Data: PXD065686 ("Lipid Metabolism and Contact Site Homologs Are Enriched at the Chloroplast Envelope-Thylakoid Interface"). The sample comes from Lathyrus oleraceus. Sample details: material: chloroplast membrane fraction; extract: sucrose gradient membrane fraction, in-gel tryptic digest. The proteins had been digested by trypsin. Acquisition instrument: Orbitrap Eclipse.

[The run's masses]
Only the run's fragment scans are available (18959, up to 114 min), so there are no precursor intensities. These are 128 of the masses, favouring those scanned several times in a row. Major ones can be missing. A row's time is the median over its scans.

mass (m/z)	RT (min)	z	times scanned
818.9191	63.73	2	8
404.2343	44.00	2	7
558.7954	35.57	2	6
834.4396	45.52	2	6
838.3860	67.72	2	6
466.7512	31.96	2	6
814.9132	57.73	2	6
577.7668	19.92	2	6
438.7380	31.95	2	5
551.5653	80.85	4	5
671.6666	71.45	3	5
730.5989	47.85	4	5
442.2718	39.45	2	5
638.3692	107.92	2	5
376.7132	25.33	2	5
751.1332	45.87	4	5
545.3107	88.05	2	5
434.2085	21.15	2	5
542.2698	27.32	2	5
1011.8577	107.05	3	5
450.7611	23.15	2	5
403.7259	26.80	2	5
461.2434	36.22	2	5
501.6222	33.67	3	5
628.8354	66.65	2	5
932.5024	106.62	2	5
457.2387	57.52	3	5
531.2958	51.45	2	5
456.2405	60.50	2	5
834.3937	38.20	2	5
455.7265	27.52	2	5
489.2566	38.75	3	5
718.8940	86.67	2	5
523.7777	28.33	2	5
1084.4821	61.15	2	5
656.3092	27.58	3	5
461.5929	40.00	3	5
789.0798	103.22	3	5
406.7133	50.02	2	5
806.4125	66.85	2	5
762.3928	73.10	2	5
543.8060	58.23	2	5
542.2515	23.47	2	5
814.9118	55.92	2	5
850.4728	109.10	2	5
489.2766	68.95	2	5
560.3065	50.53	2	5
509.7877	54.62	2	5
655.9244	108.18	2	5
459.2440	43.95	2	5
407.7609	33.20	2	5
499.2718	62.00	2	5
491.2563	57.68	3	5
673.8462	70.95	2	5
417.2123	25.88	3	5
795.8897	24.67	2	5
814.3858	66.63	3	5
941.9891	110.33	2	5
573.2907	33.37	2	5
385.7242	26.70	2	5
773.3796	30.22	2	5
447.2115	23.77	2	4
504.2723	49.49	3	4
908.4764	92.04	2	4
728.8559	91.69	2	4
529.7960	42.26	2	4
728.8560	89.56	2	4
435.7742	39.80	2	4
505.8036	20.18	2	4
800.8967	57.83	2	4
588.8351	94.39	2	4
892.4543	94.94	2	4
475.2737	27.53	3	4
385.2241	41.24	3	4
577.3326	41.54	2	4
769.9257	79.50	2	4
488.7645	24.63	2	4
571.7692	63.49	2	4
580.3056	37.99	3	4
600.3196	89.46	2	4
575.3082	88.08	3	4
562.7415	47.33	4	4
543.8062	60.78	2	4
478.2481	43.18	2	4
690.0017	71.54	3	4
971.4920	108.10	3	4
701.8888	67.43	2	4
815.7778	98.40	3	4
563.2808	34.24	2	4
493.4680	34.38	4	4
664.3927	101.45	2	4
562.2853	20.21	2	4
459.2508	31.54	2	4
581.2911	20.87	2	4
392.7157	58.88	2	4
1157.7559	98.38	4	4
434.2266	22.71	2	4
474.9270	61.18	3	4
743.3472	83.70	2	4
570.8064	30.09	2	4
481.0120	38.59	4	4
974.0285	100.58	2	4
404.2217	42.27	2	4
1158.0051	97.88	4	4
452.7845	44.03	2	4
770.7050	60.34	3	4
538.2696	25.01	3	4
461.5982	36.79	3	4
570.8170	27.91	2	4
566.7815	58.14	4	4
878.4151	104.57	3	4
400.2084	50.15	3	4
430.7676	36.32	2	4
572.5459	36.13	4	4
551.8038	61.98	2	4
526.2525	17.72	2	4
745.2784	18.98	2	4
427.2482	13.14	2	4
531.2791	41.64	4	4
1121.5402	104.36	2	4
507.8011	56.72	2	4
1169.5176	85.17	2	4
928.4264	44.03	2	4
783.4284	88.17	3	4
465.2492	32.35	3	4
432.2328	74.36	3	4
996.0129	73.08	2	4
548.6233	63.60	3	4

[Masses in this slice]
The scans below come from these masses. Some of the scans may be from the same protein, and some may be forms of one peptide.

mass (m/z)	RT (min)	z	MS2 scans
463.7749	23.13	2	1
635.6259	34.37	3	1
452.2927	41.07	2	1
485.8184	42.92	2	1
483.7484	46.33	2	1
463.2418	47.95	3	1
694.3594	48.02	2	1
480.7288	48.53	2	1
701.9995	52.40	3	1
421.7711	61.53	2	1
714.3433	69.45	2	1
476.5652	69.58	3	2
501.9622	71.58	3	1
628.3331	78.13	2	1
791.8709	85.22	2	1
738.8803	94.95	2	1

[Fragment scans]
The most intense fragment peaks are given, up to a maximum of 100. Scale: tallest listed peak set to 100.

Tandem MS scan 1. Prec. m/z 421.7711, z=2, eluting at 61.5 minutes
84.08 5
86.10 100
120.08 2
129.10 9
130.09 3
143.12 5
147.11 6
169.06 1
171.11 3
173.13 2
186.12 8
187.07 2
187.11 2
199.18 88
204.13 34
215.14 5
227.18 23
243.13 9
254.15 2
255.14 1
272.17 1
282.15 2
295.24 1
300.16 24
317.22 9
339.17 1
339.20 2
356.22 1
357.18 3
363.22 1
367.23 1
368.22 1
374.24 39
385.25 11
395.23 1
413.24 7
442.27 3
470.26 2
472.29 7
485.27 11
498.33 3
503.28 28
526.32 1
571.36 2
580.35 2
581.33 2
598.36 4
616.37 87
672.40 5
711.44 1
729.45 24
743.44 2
Fragment matches: {"y1 +K": 147.11, "y2 +G": 204.13, "y3 +L": 317.22, "y4 +G": 374.24, "y5 +E": 503.28, "y6 +L": 616.37, "y7 +L": 729.45, "b2 +LL": 227.18, "b5 +LEG": 526.32, "y1-H2O": 129.10, "y1-NH3": 130.09, "y2-H2O": 186.12, "y2-NH3": 187.11, "y5-H2O": 485.27, "y6-H2O": 598.36, "y7-H2O": 711.44, "y7-H2O 2+": 356.22, "a2": 199.18, "a5": 498.33, "int GL-CO": 143.12, "int EG-H2O": 169.06, "int GL": 171.11, "int EG": 187.07, "int LE-CO": 215.14, "int LE": 243.13, "int LEG-H2O": 282.15, "int LEG": 300.16, "int EGLG": 357.18, "int LLEG": 413.24, "imm(K-NH3)": 84.08, "imm(L/I)": 86.10}
Peptide call: LLLEGLGK
Reliability: very strong, 99%
Not ruled out: -

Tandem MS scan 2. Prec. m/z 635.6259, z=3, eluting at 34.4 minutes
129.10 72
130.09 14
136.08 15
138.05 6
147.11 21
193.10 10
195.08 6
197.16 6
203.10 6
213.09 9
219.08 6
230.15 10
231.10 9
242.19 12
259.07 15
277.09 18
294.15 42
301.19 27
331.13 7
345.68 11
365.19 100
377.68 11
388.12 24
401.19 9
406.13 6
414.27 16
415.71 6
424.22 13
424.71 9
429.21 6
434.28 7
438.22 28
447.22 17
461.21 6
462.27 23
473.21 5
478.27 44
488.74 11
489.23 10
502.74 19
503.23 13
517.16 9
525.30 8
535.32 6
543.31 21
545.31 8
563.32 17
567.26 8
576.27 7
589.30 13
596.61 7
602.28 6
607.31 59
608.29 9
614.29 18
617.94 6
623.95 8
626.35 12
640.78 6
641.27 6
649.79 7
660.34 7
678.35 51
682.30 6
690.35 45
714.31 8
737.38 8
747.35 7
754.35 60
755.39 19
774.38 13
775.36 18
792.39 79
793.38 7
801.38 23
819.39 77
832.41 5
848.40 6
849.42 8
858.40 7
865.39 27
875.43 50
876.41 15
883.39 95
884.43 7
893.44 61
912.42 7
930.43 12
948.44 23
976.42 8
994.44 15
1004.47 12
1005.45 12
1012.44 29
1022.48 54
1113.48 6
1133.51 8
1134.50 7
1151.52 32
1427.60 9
Fragment matches: {"y1 +K": 147.11, "y2 +M[+15.9949]": 294.15, "y3 +A": 365.19, "y4 +I": 478.27, "y5 +E": 607.31, "y6 +M[+15.9949]": 754.35, "y6 2+": 377.68, "y7 +E": 883.39, "y8 +E": 1012.44, "y9 +T": 1113.48, "b2 +KL": 242.19, "b4 +GY": 462.27, "b5 +T": 563.32, "b6 +D": 678.35, "b7 +N": 792.39, "b8 +T": 893.44, "b8 2+": 447.22, "b9 +E": 1022.48, "b10 +E": 1151.52, "b10 2+": 576.27, "b11 2+ +M[+15.9949]": 649.79, "b12 +E": 1427.60, "b12 2+": 714.31, "y1-H2O": 129.10, "y1-NH3": 130.09, "y2-CH4SO": 230.15, "y3-CH4SO": 301.19, "y4-CH4SO": 414.27, "y5-CH4SO": 543.31, "y5-H2O": 589.30, "y6-CH4SO": 690.35, "y6-CH4SO 2+": 345.68, "y7-CH4SO": 819.39, "y7-H2O": 865.39, "y8-CH4SO": 948.44, "b5-H2O": 545.31, "b6-H2O": 660.34, "b7-H2O": 774.38, "b7-NH3": 775.36, "b8-H2O": 875.43, "b8-NH3": 876.41, "b8-H2O 2+": 438.22, "b9-H2O": 1004.47, "b9-NH3": 1005.45, "b9-H2O 2+": 502.74, "b9-NH3 2+": 503.23, "b10-H2O": 1133.51, "b10-NH3": 1134.50, "b10-H2O 2+": 567.26, "b11-H2O 2+": 640.78, "b11-NH3 2+": 641.27, "a4": 434.28, "prec-CH4SO 3+": 614.29, "int TE-CO": 203.10, "int TE-H2O": 213.09, "int AM[+15.9949]": 219.08, "int TE": 231.10, "int EM[+15.9949]-H2O": 259.07, "int EM[+15.9949]": 277.09, "int TDN": 331.13, "int EEM[+15.9949]-H2O": 388.12, "int EEM[+15.9949]": 406.13, "int M[+15.9949]EIA": 461.21, "imm(Y)": 136.08}
Peptide call: KLGYTDNTEEM[+15.9949]EIAM[+15.9949]K
Reliability: very strong, 99%
Not ruled out: -

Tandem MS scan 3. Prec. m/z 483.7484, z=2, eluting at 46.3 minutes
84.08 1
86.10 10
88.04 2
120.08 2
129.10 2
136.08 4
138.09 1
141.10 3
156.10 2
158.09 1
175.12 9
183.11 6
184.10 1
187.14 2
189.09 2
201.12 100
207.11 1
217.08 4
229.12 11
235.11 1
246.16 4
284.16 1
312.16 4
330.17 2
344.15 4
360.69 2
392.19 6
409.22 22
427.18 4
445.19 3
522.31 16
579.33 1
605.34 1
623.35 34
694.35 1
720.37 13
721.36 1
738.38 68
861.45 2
Fragment matches: {"y1 +R": 175.12, "y2 +A": 246.16, "y3 +Y": 409.22, "y4 +I": 522.31, "y5 +T": 623.35, "y6 +D": 738.38, "b2 +DL": 229.12, "b3 +D": 344.15, "b4 +T": 445.19, "y1-NH3": 158.09, "y3-NH3": 392.19, "y5-H2O": 605.34, "y6-H2O": 720.37, "y6-NH3": 721.36, "y6-H2O 2+": 360.69, "b4-H2O": 427.18, "a1": 88.04, "a2": 201.12, "int DT-CO": 189.09, "int YA-CO": 207.11, "int DT": 217.08, "int YA": 235.11, "int LDT-H2O": 312.16, "int LDT": 330.17, "imm(L/I)": 86.10, "imm(Y)": 136.08}
Peptide call: DLDTIYAR
Reliability: very strong, 99%
Not ruled out: -

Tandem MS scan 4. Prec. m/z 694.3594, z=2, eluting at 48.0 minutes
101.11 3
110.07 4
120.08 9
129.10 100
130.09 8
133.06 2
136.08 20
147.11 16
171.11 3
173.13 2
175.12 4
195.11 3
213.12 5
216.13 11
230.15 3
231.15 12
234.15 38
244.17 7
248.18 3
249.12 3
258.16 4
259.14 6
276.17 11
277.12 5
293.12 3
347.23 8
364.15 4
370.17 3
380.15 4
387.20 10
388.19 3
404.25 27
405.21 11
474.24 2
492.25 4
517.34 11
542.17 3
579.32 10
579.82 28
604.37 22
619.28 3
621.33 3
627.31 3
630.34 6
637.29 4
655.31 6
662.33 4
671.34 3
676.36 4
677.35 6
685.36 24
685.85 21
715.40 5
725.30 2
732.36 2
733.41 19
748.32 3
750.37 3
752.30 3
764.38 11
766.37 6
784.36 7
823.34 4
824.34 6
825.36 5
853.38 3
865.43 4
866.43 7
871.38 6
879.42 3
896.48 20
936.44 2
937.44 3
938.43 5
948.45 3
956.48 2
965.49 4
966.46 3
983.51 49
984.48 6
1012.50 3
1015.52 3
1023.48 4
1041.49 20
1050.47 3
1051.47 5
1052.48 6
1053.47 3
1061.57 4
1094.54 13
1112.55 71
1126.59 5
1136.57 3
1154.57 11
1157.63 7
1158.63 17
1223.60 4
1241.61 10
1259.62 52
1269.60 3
Fragment matches: {"y1 +K": 147.11, "y2 +S": 234.15, "y3 +L": 347.23, "y4 +G": 404.25, "y5 +L": 517.34, "y6 +S": 604.37, "y7 +E": 733.41, "y8 +Y": 896.48, "y9 +S": 983.51, "y10 +E": 1112.55, "y11 +F": 1259.62, "b2 +KF": 276.17, "b3 +E": 405.21, "b4 +S": 492.25, "b5 +Y": 655.31, "b6 +E": 784.36, "b7 +S": 871.38, "b8 +L": 984.48, "b9 +G": 1041.49, "b10 +L": 1154.57, "b11 +S": 1241.61, "y1-H2O": 129.10, "y1-NH3": 130.09, "y2-H2O": 216.13, "y7-H2O": 715.40, "y9-H2O": 965.49, "y10-H2O": 1094.54, "b2-H2O": 258.16, "b2-NH3": 259.14, "b3-H2O": 387.20, "b3-NH3": 388.19, "b4-H2O": 474.24, "b5-H2O": 637.29, "b7-H2O": 853.38, "b8-H2O": 966.46, "b9-H2O": 1023.48, "b10-H2O": 1136.57, "b11-H2O": 1223.60, "a1": 101.11, "a2": 248.18, "a8": 956.48, "prec-H2O 2+": 685.36, "prec-NH3 2+": 685.85, "int LG": 171.11, "int FE-CO": 249.12, "int FE": 277.12, "int YE": 293.12, "int FES": 364.15, "int ESY": 380.15, "imm(F)": 120.08, "imm(Y)": 136.08}
Peptide call: KFESYESLGLSK
Reliability: very strong, 99%
Not ruled out: -

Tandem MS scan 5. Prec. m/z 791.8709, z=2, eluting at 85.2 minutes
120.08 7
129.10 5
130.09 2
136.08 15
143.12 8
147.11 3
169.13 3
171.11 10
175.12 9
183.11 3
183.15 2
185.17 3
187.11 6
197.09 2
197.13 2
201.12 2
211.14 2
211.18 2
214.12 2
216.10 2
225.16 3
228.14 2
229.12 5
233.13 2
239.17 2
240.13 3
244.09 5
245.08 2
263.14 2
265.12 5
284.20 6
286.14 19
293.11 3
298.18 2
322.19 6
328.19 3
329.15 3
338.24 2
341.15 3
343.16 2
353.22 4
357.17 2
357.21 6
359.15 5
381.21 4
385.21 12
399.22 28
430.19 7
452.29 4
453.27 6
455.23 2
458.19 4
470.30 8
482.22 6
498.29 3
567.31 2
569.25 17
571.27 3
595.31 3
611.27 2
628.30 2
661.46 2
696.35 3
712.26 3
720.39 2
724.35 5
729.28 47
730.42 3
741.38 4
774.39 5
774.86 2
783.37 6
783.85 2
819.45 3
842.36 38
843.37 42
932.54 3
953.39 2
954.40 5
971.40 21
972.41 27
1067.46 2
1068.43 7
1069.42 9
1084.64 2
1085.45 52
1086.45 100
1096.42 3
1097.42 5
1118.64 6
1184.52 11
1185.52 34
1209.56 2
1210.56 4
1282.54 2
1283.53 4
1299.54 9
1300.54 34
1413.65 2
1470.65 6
Fragment matches: {"y1 +R": 175.12, "y2 +F": 322.19, "y3 +C[+57.0215]": 482.22, "y4 +S": 569.25, "y5 +C[+57.0215]": 729.28, "y6 +I": 842.36, "y7 +E": 971.40, "y8 +N": 1085.45, "y9 +V": 1184.52, "y10 +D": 1299.54, "b2 +LG": 171.11, "b3 +L": 284.20, "b4 +D": 399.22, "b5 +V": 498.29, "b7 +NE": 741.38, "y5-NH3": 712.26, "y8-NH3": 1068.43, "b4-H2O": 381.21, "b6-NH3": 595.31, "b7-NH3": 724.35, "a2": 143.12, "a5": 470.30, "int GLD": 286.14, "int LDV": 328.19, "int DVN": 329.15, "int VNE": 343.16, "int GLDV": 385.21, "int DVNE": 458.19, "imm(F)": 120.08, "y8-NH3 isotope": 1069.42}
Peptide call: LGLDVNEIC[+57.0215]SC[+57.0215]FR
Reliability: very strong, 99%
Not ruled out: -

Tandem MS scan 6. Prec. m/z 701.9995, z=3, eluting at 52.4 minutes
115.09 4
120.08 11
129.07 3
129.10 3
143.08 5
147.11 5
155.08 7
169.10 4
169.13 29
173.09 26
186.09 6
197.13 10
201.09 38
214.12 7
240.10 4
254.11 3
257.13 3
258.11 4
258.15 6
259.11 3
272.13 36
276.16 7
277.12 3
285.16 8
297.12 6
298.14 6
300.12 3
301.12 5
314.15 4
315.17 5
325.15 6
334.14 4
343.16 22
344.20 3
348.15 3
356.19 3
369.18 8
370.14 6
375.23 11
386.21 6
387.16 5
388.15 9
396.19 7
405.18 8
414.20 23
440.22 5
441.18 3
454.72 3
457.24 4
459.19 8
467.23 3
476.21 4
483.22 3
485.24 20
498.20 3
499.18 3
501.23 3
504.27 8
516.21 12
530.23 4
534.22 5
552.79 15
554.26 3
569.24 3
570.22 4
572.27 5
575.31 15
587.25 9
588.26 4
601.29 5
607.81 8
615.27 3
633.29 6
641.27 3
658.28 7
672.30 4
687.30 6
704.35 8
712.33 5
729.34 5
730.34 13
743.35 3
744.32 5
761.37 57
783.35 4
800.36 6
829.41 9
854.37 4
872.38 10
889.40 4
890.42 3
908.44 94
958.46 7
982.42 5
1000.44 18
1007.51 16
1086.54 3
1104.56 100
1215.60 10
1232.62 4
Fragment matches: {"y1 +K": 147.11, "y2 +E": 276.16, "y3 +V": 375.23, "y4 +E": 504.27, "y5 +A": 575.31, "y6 +E": 704.35, "y7 +G": 761.37, "y8 +F": 908.44, "y8 2+": 454.72, "y9 +V": 1007.51, "y10 +P": 1104.56, "y10 2+": 552.79, "y11 +Q": 1232.62, "b2 +AE": 201.09, "b3 +A": 272.13, "b4 +A": 343.16, "b5 +A": 414.20, "b6 +A": 485.24, "b7 +S": 572.27, "b8 +D": 687.30, "b9 +G": 744.32, "b10 +Q": 872.38, "b11 +Q": 1000.44, "y1-H2O": 129.10, "y2-H2O": 258.15, "y8-H2O": 890.42, "y10-H2O": 1086.54, "y11-NH3": 1215.60, "y11-H2O 2+": 607.81, "b3-H2O": 254.11, "b4-H2O": 325.15, "b5-H2O": 396.19, "b6-H2O": 467.23, "b7-H2O": 554.26, "b10-H2O": 854.37, "b11-H2O": 982.42, "a2": 173.09, "a4": 315.17, "a5": 386.21, "a6": 457.24, "int AA-CO": 115.09, "int AA": 143.08, "int PV-CO": 169.13, "int GQ": 186.09, "int PV": 197.13, "int AAA": 214.12, "int GEA-H2O": 240.10, "int QQ": 257.13, "int GEA": 258.11, "int AAAA": 285.16, "int DGQ": 301.12, "int GQQ": 314.15, "int FGE": 334.14, "int PVF": 344.20, "int GEAE": 387.16, "int SDGQ": 388.15, "int FGEA": 405.18, "imm(F)": 120.08}
Peptide call: AEAAAASDGQQPVFGEAEVEK
Reliability: very strong, 99%
Not ruled out: -

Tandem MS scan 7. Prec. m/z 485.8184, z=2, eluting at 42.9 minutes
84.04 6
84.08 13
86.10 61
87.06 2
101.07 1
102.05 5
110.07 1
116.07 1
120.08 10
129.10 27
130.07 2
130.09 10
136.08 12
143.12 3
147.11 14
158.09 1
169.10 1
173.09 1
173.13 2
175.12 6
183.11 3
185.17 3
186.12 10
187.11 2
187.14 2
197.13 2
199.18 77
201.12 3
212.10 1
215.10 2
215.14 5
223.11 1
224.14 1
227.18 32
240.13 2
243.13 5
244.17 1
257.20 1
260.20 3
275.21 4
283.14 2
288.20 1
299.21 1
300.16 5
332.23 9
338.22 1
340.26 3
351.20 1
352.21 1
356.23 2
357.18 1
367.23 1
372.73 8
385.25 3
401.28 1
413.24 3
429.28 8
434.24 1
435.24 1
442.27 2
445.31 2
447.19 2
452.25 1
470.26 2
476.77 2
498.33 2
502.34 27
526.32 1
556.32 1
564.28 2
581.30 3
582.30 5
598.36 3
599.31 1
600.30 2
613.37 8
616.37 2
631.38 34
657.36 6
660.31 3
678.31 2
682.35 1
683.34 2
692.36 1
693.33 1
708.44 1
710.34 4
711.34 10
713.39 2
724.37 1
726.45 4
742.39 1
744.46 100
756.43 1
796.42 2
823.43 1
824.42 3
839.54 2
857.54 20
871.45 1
Relative to scan 1, the neutral mass is about 128.09 Da heavier. The peaks in common include scan 1's b2, b5 and y1. Moved by the same mass: that scan's y2 to 332.23 (y3 here), y3 to 445.31 (y4 here), y4 to 502.34 (y5 here), y5 to 631.38 (y6 here), y6 to 744.46 (y7 here).
Fragment matches: {"y1 +K": 147.11, "y2 +K": 275.21, "y3 +G": 332.23, "y4 +L": 445.31, "y5 +G": 502.34, "y6 +E": 631.38, "y7 +L": 744.46, "y7 2+": 372.73, "y8 +L": 857.54, "y8 2+": 429.28, "b2 +LL": 227.18, "b3 +L": 340.26, "b5 +EG": 526.32, "y1-H2O": 129.10, "y1-NH3": 130.09, "y2-H2O": 257.20, "y6-H2O": 613.37, "y7-H2O": 726.45, "y8-H2O": 839.54, "a2": 199.18, "a5": 498.33, "int GK": 186.12, "int LE-CO": 215.14, "int LE": 243.13, "int LGK": 299.21, "int LEG": 300.16, "int GLGK": 356.23, "int EGLG": 357.18, "int LLEG": 413.24, "imm(E-H2O)": 84.04, "imm(K-NH3)": 84.08, "imm(L/I)": 86.10, "imm(E)": 102.05}
Peptide call: LLLEGLGKK
Reliability: very strong, 99%
Not ruled out: -

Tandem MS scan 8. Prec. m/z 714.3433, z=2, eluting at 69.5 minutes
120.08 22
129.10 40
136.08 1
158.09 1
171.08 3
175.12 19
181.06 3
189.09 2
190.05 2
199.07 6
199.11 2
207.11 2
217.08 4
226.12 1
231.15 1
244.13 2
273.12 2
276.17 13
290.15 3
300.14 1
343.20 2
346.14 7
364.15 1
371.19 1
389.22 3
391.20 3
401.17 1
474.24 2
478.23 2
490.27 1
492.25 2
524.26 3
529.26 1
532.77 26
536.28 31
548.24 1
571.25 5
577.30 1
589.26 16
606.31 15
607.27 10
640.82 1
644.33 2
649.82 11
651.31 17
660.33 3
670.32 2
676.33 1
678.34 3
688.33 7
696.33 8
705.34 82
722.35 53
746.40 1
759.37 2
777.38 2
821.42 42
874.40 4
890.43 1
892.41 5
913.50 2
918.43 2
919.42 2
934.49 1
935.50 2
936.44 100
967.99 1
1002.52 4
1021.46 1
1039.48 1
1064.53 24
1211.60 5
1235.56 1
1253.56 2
Fragment matches: {"y1 +R": 175.12, "y2 +D": 290.15, "y3 +V": 389.22, "y4 +F": 536.28, "y5 +D": 651.31, "y6 +A": 722.35, "y7 +V": 821.42, "y8 +D": 936.44, "y9 +K": 1064.53, "y9 2+": 532.77, "y10 +F": 1211.60, "y10 2+": 606.31, "y11 2+ +S": 649.82, "b2 +ES": 217.08, "b3 +F": 364.15, "b4 +K": 492.25, "b5 +D": 607.27, "b7 +VA": 777.38, "b8 +D": 892.41, "b9 +F": 1039.48, "b11 +VD": 1253.56, "y1-NH3": 158.09, "y2-NH3": 273.12, "y8-H2O": 918.43, "y8-NH3": 919.42, "y9-NH3 2+": 524.26, "y11-H2O 2+": 640.82, "b2-H2O": 199.07, "b3-H2O": 346.14, "b4-H2O": 474.24, "b5-H2O": 589.26, "b6-H2O": 688.33, "b7-H2O": 759.37, "b8-H2O": 874.40, "b9-H2O": 1021.46, "b11-H2O": 1235.56, "a2": 189.09, "prec-H2O 2+": 705.34, "int KD": 244.13, "int FK": 276.17, "int KDV": 343.20, "int FKD": 391.20, "int DVAD": 401.17, "int SFKD": 478.23, "int FKDV": 490.27, "imm(F)": 120.08}
Peptide call: ESFKDVADFVDR
Reliability: very strong, 99%
Not ruled out: -

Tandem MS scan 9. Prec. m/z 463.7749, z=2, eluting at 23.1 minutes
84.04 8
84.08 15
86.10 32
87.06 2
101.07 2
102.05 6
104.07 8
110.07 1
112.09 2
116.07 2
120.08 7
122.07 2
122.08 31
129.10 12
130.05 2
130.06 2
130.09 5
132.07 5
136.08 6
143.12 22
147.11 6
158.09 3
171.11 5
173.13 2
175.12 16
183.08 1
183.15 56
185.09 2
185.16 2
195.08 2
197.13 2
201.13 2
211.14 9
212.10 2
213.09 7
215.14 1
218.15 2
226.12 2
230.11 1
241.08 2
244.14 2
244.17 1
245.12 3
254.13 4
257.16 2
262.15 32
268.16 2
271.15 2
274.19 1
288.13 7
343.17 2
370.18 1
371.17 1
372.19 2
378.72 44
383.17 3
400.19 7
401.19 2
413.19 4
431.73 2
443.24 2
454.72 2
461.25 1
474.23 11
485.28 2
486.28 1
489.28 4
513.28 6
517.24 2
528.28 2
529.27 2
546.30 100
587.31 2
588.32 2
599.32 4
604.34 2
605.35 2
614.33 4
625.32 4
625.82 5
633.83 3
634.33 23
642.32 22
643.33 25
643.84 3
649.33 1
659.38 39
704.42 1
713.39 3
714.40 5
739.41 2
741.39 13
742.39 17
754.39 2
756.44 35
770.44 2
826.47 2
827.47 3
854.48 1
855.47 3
Fragment matches: {"y1 +R": 175.12, "y2 +V": 274.19, "y4 +SQ": 489.28, "y5 +G": 546.30, "y6 +I": 659.38, "y7 +P": 756.44, "y7 2+": 378.72, "b2 +AV": 171.11, "b3 +P": 268.16, "y1-NH3": 158.09, "y2-NH3": 257.16, "y5-H2O": 528.28, "y7-NH3": 739.41, "a2": 143.12, "imm(Q-NH3)": 84.04, "imm(L/I)": 86.10, "imm(Q)": 101.07, "imm(R-NH3)": 112.09}
Peptide call: AVPIGSQVR
Reliability: very strong, 99%
Not ruled out: -

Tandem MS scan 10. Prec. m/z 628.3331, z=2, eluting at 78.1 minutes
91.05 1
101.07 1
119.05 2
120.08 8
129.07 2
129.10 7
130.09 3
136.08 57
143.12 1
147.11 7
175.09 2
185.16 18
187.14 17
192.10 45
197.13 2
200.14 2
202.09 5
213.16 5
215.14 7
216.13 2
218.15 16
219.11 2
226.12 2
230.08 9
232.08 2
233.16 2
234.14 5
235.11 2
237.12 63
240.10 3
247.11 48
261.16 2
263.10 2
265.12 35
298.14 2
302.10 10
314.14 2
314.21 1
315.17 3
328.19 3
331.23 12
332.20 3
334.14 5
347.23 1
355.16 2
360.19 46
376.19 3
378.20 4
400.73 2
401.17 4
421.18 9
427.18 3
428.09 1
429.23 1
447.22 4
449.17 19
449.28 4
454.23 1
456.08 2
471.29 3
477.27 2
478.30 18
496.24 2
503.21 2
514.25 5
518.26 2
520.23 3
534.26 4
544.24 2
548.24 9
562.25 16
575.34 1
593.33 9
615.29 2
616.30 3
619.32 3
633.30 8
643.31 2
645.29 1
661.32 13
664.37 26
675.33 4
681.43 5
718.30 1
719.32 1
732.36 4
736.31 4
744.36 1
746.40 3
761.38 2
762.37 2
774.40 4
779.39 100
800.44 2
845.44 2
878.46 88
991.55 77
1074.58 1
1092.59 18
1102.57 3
Fragment matches: {"y1 +K": 147.11, "y2 +A": 218.15, "y3 +I": 331.23, "y4 +F": 478.30, "y5 +D": 593.33, "y6 +A": 664.37, "y7 +D": 779.39, "y8 +V": 878.46, "y9 +L": 991.55, "y10 +T": 1092.59, "b2 +YT": 265.12, "b3 +L": 378.20, "b4 +V": 477.27, "y1-H2O": 129.10, "y1-NH3": 130.09, "y2-H2O": 200.14, "y3-NH3": 314.21, "y7-H2O": 761.38, "y7-NH3": 762.37, "y10-H2O": 1074.58, "b2-H2O": 247.11, "b3-H2O": 360.19, "a2": 237.12, "a4": 449.28, "prec-H2O 2+": 619.32, "int LV-CO": 185.16, "int TL-CO": 187.14, "int TL-H2O": 197.13, "int LV": 213.16, "int TL": 215.14, "int FI-CO": 233.16, "int DF-CO": 235.11, "int FI": 261.16, "int DF": 263.10, "int DAD": 302.10, "int LVD": 328.19, "int FIA": 332.20, "int ADF": 334.14, "int DFI": 376.19, "int VDAD": 401.17, "int ADFI": 447.22, "int DADF": 449.17, "imm(F)": 120.08, "imm(Y)": 136.08}
Peptide call: YTLVDADFIAK
Reliability: very strong, 99%
Not ruled out: -

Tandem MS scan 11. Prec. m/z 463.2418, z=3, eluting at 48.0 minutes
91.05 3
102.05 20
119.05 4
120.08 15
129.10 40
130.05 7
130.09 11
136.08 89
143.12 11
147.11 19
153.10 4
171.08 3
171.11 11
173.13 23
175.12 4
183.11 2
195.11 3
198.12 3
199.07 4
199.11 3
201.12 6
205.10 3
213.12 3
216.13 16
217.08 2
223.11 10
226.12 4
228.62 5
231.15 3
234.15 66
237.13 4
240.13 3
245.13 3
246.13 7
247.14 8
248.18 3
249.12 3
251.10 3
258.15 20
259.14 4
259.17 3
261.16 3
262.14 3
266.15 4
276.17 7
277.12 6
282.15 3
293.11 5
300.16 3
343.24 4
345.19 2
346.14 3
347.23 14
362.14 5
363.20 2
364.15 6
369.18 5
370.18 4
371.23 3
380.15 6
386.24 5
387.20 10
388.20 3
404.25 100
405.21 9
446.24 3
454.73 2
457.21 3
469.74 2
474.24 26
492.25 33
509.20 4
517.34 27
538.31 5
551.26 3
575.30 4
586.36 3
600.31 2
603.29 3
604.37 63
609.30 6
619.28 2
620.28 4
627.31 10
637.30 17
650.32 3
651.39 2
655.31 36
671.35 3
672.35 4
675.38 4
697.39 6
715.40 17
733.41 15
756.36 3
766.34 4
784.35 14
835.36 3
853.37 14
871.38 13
The same neutral mass as scan 4, in a different charge state and at about the same time. The peaks in common include that scan's b7, y1, y2, y3, y4, y5, y6 and y7.
Fragment matches: {"y1 +K": 147.11, "y2 +S": 234.15, "y3 +L": 347.23, "y4 +G": 404.25, "y5 +L": 517.34, "y5 2+": 259.17, "y6 +S": 604.37, "y7 +E": 733.41, "b2 +KF": 276.17, "b3 +E": 405.21, "b4 +S": 492.25, "b5 +Y": 655.31, "b6 +E": 784.35, "b7 +S": 871.38, "y1-H2O": 129.10, "y1-NH3": 130.09, "y2-H2O": 216.13, "y4-H2O": 386.24, "y6-H2O": 586.36, "y7-H2O": 715.40, "b2-NH3": 259.14, "b3-H2O": 387.20, "b4-H2O": 474.24, "b5-H2O": 637.30, "b6-H2O": 766.34, "b7-H2O": 853.37, "a2": 248.18, "a5": 627.31, "a6": 756.36, "int LG-CO": 143.12, "int LG": 171.11, "int SL-CO": 173.13, "int SL-H2O": 183.11, "int ES-H2O": 199.07, "int SL": 201.12, "int ES": 217.08, "int SY-CO": 223.11, "int SLG-H2O": 240.13, "int FE-CO": 249.12, "int SY": 251.10, "int SLG": 258.15, "int FE": 277.12, "int YE": 293.11, "int FES-H2O": 346.14, "int ESY-H2O": 362.14, "int FES": 364.15, "int SLGL": 371.23, "int ESY": 380.15, "imm(E)": 102.05, "imm(F)": 120.08, "imm(Y)": 136.08}
Peptide call: KFESYESLGLSK
Reliability: very strong, 99%
Not ruled out: -

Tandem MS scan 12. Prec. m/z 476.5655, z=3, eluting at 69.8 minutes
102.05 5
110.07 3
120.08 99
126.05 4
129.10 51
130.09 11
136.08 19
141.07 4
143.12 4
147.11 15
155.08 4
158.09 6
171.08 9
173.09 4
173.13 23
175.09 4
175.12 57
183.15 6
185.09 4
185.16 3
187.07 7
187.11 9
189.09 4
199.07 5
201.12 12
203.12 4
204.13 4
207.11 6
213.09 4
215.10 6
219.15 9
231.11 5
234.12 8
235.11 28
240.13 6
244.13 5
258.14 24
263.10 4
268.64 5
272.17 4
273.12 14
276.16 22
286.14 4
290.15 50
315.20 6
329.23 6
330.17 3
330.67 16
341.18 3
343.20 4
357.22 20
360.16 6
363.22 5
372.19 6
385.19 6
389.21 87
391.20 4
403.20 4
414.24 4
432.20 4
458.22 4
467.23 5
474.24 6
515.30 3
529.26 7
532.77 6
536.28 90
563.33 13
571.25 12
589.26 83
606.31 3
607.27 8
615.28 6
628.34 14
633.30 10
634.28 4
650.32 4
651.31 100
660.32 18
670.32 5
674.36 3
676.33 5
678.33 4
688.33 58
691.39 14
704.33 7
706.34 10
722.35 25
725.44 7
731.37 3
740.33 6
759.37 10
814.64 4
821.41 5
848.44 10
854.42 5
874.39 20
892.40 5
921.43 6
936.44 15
The same neutral mass as scan 8, in a different charge state and at about the same time. Shared peaks include scan 8's y3, y4, y5, y6, y7, y8, y9 2+ and y10 2+.
Fragment matches: {"y1 +R": 175.12, "y2 +D": 290.15, "y3 +V": 389.21, "y4 +F": 536.28, "y4 2+": 268.64, "y5 +D": 651.31, "y6 +A": 722.35, "y7 +V": 821.41, "y8 +D": 936.44, "y9 2+ +K": 532.77, "y10 2+ +F": 606.31, "b5": 607.27, "b6 +V": 706.34, "b8 +AD": 892.40, "y1-NH3": 158.09, "y2-NH3": 273.12, "y3-NH3": 372.19, "y5-H2O": 633.30, "y5-NH3": 634.28, "y6-H2O": 704.33, "b2-H2O": 199.07, "b4-H2O": 474.24, "b5-H2O": 589.26, "b6-H2O": 688.33, "b7-H2O": 759.37, "b8-H2O": 874.39, "a1": 102.05, "a2": 189.09, "int AD": 187.07, "int DV-CO": 187.11, "int SF-CO": 207.11, "int DV": 215.10, "int SF": 235.11, "int KD": 244.13, "int DF": 263.10, "int KDV": 343.20, "int FKD": 391.20, "int KDVA": 414.24, "imm(F)": 120.08}
Peptide call: ESFKDVADFVDR
Reliability: very strong, 99%
Not ruled out: -

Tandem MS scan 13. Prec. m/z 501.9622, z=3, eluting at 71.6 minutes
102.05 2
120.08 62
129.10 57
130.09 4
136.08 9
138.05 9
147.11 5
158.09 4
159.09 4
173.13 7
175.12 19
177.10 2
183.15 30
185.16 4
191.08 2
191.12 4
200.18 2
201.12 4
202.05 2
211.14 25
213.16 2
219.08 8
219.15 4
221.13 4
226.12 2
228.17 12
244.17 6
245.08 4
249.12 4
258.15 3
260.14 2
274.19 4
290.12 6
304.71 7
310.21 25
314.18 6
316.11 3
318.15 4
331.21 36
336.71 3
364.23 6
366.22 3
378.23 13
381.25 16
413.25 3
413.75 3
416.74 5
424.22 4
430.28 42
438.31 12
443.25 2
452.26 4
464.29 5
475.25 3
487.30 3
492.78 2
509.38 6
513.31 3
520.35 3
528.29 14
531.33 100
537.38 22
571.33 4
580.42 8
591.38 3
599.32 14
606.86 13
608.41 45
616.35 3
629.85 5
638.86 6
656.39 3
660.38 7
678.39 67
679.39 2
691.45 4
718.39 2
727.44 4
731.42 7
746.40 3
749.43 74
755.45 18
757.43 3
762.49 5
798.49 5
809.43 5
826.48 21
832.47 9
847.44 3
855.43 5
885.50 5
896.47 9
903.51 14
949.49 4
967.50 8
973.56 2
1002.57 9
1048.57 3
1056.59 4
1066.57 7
Fragment matches: {"y1 +R": 175.12, "y2 +V": 274.19, "y3 +G": 331.21, "y4 +V": 430.28, "y5 +T": 531.33, "y6 +F": 678.39, "y7 +A": 749.43, "y8 +M[+15.9949]": 896.47, "y9 +A": 967.50, "y10 +V": 1066.57, "y12 2+ +PL": 638.86, "b2 +KV": 228.17, "b4 +PL": 438.31, "b5 +V": 537.38, "b6 +A": 608.41, "b6 2+": 304.71, "b7 +M[+15.9949]": 755.45, "b7 2+": 378.23, "b8 +A": 826.48, "b8 2+": 413.75, "b9 +F": 973.56, "y1-NH3": 158.09, "y3-NH3": 314.18, "y4-NH3": 413.25, "y5-H2O": 513.31, "y6-H2O": 660.38, "y7-H2O": 731.42, "y7-H2O 2+": 366.22, "y8-CH4SO": 832.47, "y9-CH4SO": 903.51, "y9-H2O": 949.49, "y9-H2O 2+": 475.25, "y10-CH4SO": 1002.57, "y10-H2O": 1048.57, "y12-CH4SO 2+": 606.86, "y12-H2O 2+": 629.85, "y13-H2O 2+": 679.39, "b2-NH3": 211.14, "b5-NH3": 520.35, "b6-NH3": 591.38, "b7-CH4SO": 691.45, "b8-CH4SO": 762.49, "b10-H2O": 1056.59, "a2": 200.18, "a5": 509.38, "a6": 580.42, "a8": 798.49, "int TV-CO": 173.13, "int LV-CO": 185.16, "int AM[+15.9949]-CO": 191.08, "int TV": 201.12, "int LV": 213.16, "int AM[+15.9949]": 219.08, "int FT-CO": 221.13, "int FT": 249.12, "int TVG": 258.15, "int AM[+15.9949]A": 290.12, "int VPL": 310.21, "int VAM[+15.9949]": 318.15, "int PLVA": 381.25, "int PLVAM[+15.9949]": 528.29, "int PLVAM[+15.9949]A": 599.32, "imm(F)": 120.08}
Peptide call: KVPLVAM[+15.9949]AFTVGVR
Reliability: very strong, 99%
Not ruled out: -

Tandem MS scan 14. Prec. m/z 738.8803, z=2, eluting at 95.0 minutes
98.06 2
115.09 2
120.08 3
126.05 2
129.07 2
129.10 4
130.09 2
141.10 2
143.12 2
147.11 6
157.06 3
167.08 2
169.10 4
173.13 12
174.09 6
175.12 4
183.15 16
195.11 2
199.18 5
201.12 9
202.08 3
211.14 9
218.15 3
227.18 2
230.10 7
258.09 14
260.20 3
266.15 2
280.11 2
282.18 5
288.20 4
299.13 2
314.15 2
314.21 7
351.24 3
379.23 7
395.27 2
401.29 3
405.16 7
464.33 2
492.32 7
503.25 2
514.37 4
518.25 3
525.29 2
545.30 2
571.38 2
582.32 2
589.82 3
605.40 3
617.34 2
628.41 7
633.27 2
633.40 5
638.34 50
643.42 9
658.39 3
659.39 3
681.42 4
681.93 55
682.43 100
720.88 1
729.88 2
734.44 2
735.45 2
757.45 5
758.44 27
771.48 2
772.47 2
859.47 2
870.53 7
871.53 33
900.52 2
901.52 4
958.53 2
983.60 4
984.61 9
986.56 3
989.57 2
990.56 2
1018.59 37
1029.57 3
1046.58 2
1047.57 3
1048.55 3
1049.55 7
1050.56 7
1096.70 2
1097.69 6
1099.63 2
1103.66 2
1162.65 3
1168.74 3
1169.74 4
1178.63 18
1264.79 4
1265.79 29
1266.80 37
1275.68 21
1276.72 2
Fragment matches: {"y1 +R": 175.12, "y2 +L": 288.20, "y3 +I": 401.29, "y4 +L": 514.37, "y5 +E": 643.42, "y6 +D": 758.44, "y7 +I": 871.53, "y8 +F": 1018.59, "y9 +C[+57.0215]": 1178.63, "y9 2+": 589.82, "y10 +P": 1275.68, "y10 2+": 638.34, "b2 +NS": 202.08, "b3 +P": 299.13, "a2": 174.09, "prec-H2O 2+": 729.88, "int PC[+57.0215]F": 405.16, "int PC[+57.0215]FI": 518.25, "int PC[+57.0215]FID": 633.27, "imm(F)": 120.08}
Peptide call: NSPC[+57.0215]FIDELILR
Reliability: very strong, 99%
Not ruled out: -

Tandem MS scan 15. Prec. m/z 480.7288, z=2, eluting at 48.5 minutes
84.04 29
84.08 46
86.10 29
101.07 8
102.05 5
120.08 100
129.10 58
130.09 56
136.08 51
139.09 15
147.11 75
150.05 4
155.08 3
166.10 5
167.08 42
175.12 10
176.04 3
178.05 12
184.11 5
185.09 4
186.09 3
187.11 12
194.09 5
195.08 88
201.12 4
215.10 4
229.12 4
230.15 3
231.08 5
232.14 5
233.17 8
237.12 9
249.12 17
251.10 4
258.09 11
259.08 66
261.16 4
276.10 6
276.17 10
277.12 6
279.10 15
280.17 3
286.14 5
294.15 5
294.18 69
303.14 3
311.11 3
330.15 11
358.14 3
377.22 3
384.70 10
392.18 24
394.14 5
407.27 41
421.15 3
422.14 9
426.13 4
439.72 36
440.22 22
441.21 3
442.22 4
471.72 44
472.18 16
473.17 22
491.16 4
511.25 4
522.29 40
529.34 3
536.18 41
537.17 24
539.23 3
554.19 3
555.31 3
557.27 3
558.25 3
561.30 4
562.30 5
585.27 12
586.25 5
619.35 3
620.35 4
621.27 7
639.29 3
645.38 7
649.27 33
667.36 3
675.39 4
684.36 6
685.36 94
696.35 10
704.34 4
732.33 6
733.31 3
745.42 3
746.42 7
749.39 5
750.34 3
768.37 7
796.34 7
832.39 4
Fragment matches: {"y1 +K": 147.11, "y2 +F": 294.18, "y3 +L": 407.27, "y4 +D": 522.29, "y5 +Y": 685.36, "y6 +M[+15.9949]": 832.39, "b2 +QM[+15.9949]": 276.10, "b4 +YD": 554.19, "y1-H2O": 129.10, "y1-NH3": 130.09, "y2-H2O": 276.17, "b2-H2O": 258.09, "b2-NH3": 259.08, "b3-H2O": 421.15, "b3-NH3": 422.14, "b4-H2O": 536.18, "b4-NH3": 537.17, "b5-H2O": 649.27, "b6-CH4SO": 750.34, "b6-H2O": 796.34, "a1": 101.07, "prec-H2O 2+": 471.72, "int DL-CO": 201.12, "int DL": 229.12, "int LF-CO": 233.17, "int YD-CO": 251.10, "int LF": 261.16, "int YD": 279.10, "int M[+15.9949]Y": 311.11, "int YDL": 392.18, "int M[+15.9949]YD": 426.13, "imm(Q-NH3)": 84.04, "imm(K-NH3)": 84.08, "imm(L/I)": 86.10, "imm(F)": 120.08, "imm(Y)": 136.08}
Peptide call: QM[+15.9949]YDLFK
Reliability: very strong, 99%
Not ruled out: -

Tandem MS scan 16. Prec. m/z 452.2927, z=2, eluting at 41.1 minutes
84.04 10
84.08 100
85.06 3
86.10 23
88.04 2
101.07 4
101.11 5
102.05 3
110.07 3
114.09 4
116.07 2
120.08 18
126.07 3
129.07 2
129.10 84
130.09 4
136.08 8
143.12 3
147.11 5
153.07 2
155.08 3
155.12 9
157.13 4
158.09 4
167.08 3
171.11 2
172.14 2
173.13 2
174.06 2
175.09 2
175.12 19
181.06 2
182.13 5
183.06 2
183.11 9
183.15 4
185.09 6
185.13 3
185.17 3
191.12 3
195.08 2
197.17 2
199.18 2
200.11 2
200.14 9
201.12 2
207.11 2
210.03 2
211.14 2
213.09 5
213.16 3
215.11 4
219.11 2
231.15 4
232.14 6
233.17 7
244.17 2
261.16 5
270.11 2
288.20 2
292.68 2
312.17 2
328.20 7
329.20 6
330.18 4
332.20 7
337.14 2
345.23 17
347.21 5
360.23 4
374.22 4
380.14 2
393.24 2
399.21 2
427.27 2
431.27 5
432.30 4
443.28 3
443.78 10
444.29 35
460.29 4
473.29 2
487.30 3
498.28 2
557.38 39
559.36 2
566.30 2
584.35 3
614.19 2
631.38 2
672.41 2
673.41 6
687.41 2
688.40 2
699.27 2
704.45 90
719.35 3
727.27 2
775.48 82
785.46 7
Fragment matches: {"y1 +R": 175.12, "y2 +G": 232.14, "y3 +I": 345.23, "y4 +V": 444.29, "y5 +L": 557.38, "y6 +F": 704.45, "y7 +A": 775.48, "b2 +KA": 200.14, "b3 +F": 347.21, "b4 +L": 460.29, "b5 +V": 559.36, "y1-NH3": 158.09, "y2-NH3": 215.11, "y3-NH3": 328.20, "y4-NH3": 427.27, "b2-H2O": 182.13, "b2-NH3": 183.11, "b3-H2O": 329.20, "b3-NH3": 330.18, "a1": 101.11, "a2": 172.14, "a4": 432.30, "prec-NH3 2+": 443.78, "int IG-CO": 143.12, "int IG": 171.11, "int LV-CO": 185.17, "int AF-CO": 191.12, "int LV": 213.16, "int AF": 219.11, "int FL-CO": 233.17, "int FL": 261.16, "int AFL": 332.20, "int FLV": 360.23, "int AFLV": 431.27, "imm(K-NH3)": 84.08, "imm(L/I)": 86.10, "imm(F)": 120.08}
Peptide call: KAFLVIGR
Reliability: very strong, 99%
Not ruled out: -

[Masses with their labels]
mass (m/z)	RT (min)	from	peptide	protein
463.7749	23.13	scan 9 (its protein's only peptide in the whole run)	AVPIGSQVR	RRM domain-containing protein (A0A9D5BBW8) (rests on one peptide)
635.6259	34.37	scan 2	KLGYTDNTEEM[+15.9949]EIAM[+15.9949]K	Uncharacterized protein (A0A9D5B382)
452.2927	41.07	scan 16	KAFLVIGR	Uncharacterized protein (A0A9D5B382)
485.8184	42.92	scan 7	LLLEGLGKK	Uncharacterized protein (A0A9D5B382)
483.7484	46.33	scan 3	DLDTIYAR	Uncharacterized protein (A0A9D5B382)
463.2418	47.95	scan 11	KFESYESLGLSK	Uncharacterized protein (A0A9D5B382)
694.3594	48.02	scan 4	KFESYESLGLSK	Uncharacterized protein (A0A9D5B382)
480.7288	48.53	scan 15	QM[+15.9949]YDLFK	Uncharacterized protein (A0A9D5B382)
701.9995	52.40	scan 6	AEAAAASDGQQPVFGEAEVEK	ADP,ATP carrier protein (A0A9D4W1I7)
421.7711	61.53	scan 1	LLLEGLGK	Uncharacterized protein (A0A9D5B382)
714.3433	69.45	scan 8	ESFKDVADFVDR	Probable sodium/metabolite cotransporter BASS4, chloroplastic (A0A9D4W844)
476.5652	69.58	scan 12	ESFKDVADFVDR	Probable sodium/metabolite cotransporter BASS4, chloroplastic (A0A9D4W844)
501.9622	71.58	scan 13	KVPLVAM[+15.9949]AFTVGVR	Retention in endoplasmic reticulum protein 1 (A0A9D5ANF8)
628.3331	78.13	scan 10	YTLVDADFIAK	Uncharacterized protein (A0A9D5B382)
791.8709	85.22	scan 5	LGLDVNEIC[+57.0215]SC[+57.0215]FR	a variant or close relative of Uncharacterized protein (A0A9D5B382)
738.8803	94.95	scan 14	NSPC[+57.0215]FIDELILR	a variant or close relative of Uncharacterized protein (A0A9D5B382)

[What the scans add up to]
- Scans 1, 2, 3, 4, 5, 7, 10, 11, 14, 15 and 16: 10 peptides of Uncharacterized protein (KIW84_020886, A0A9D5B382) or of its close relatives.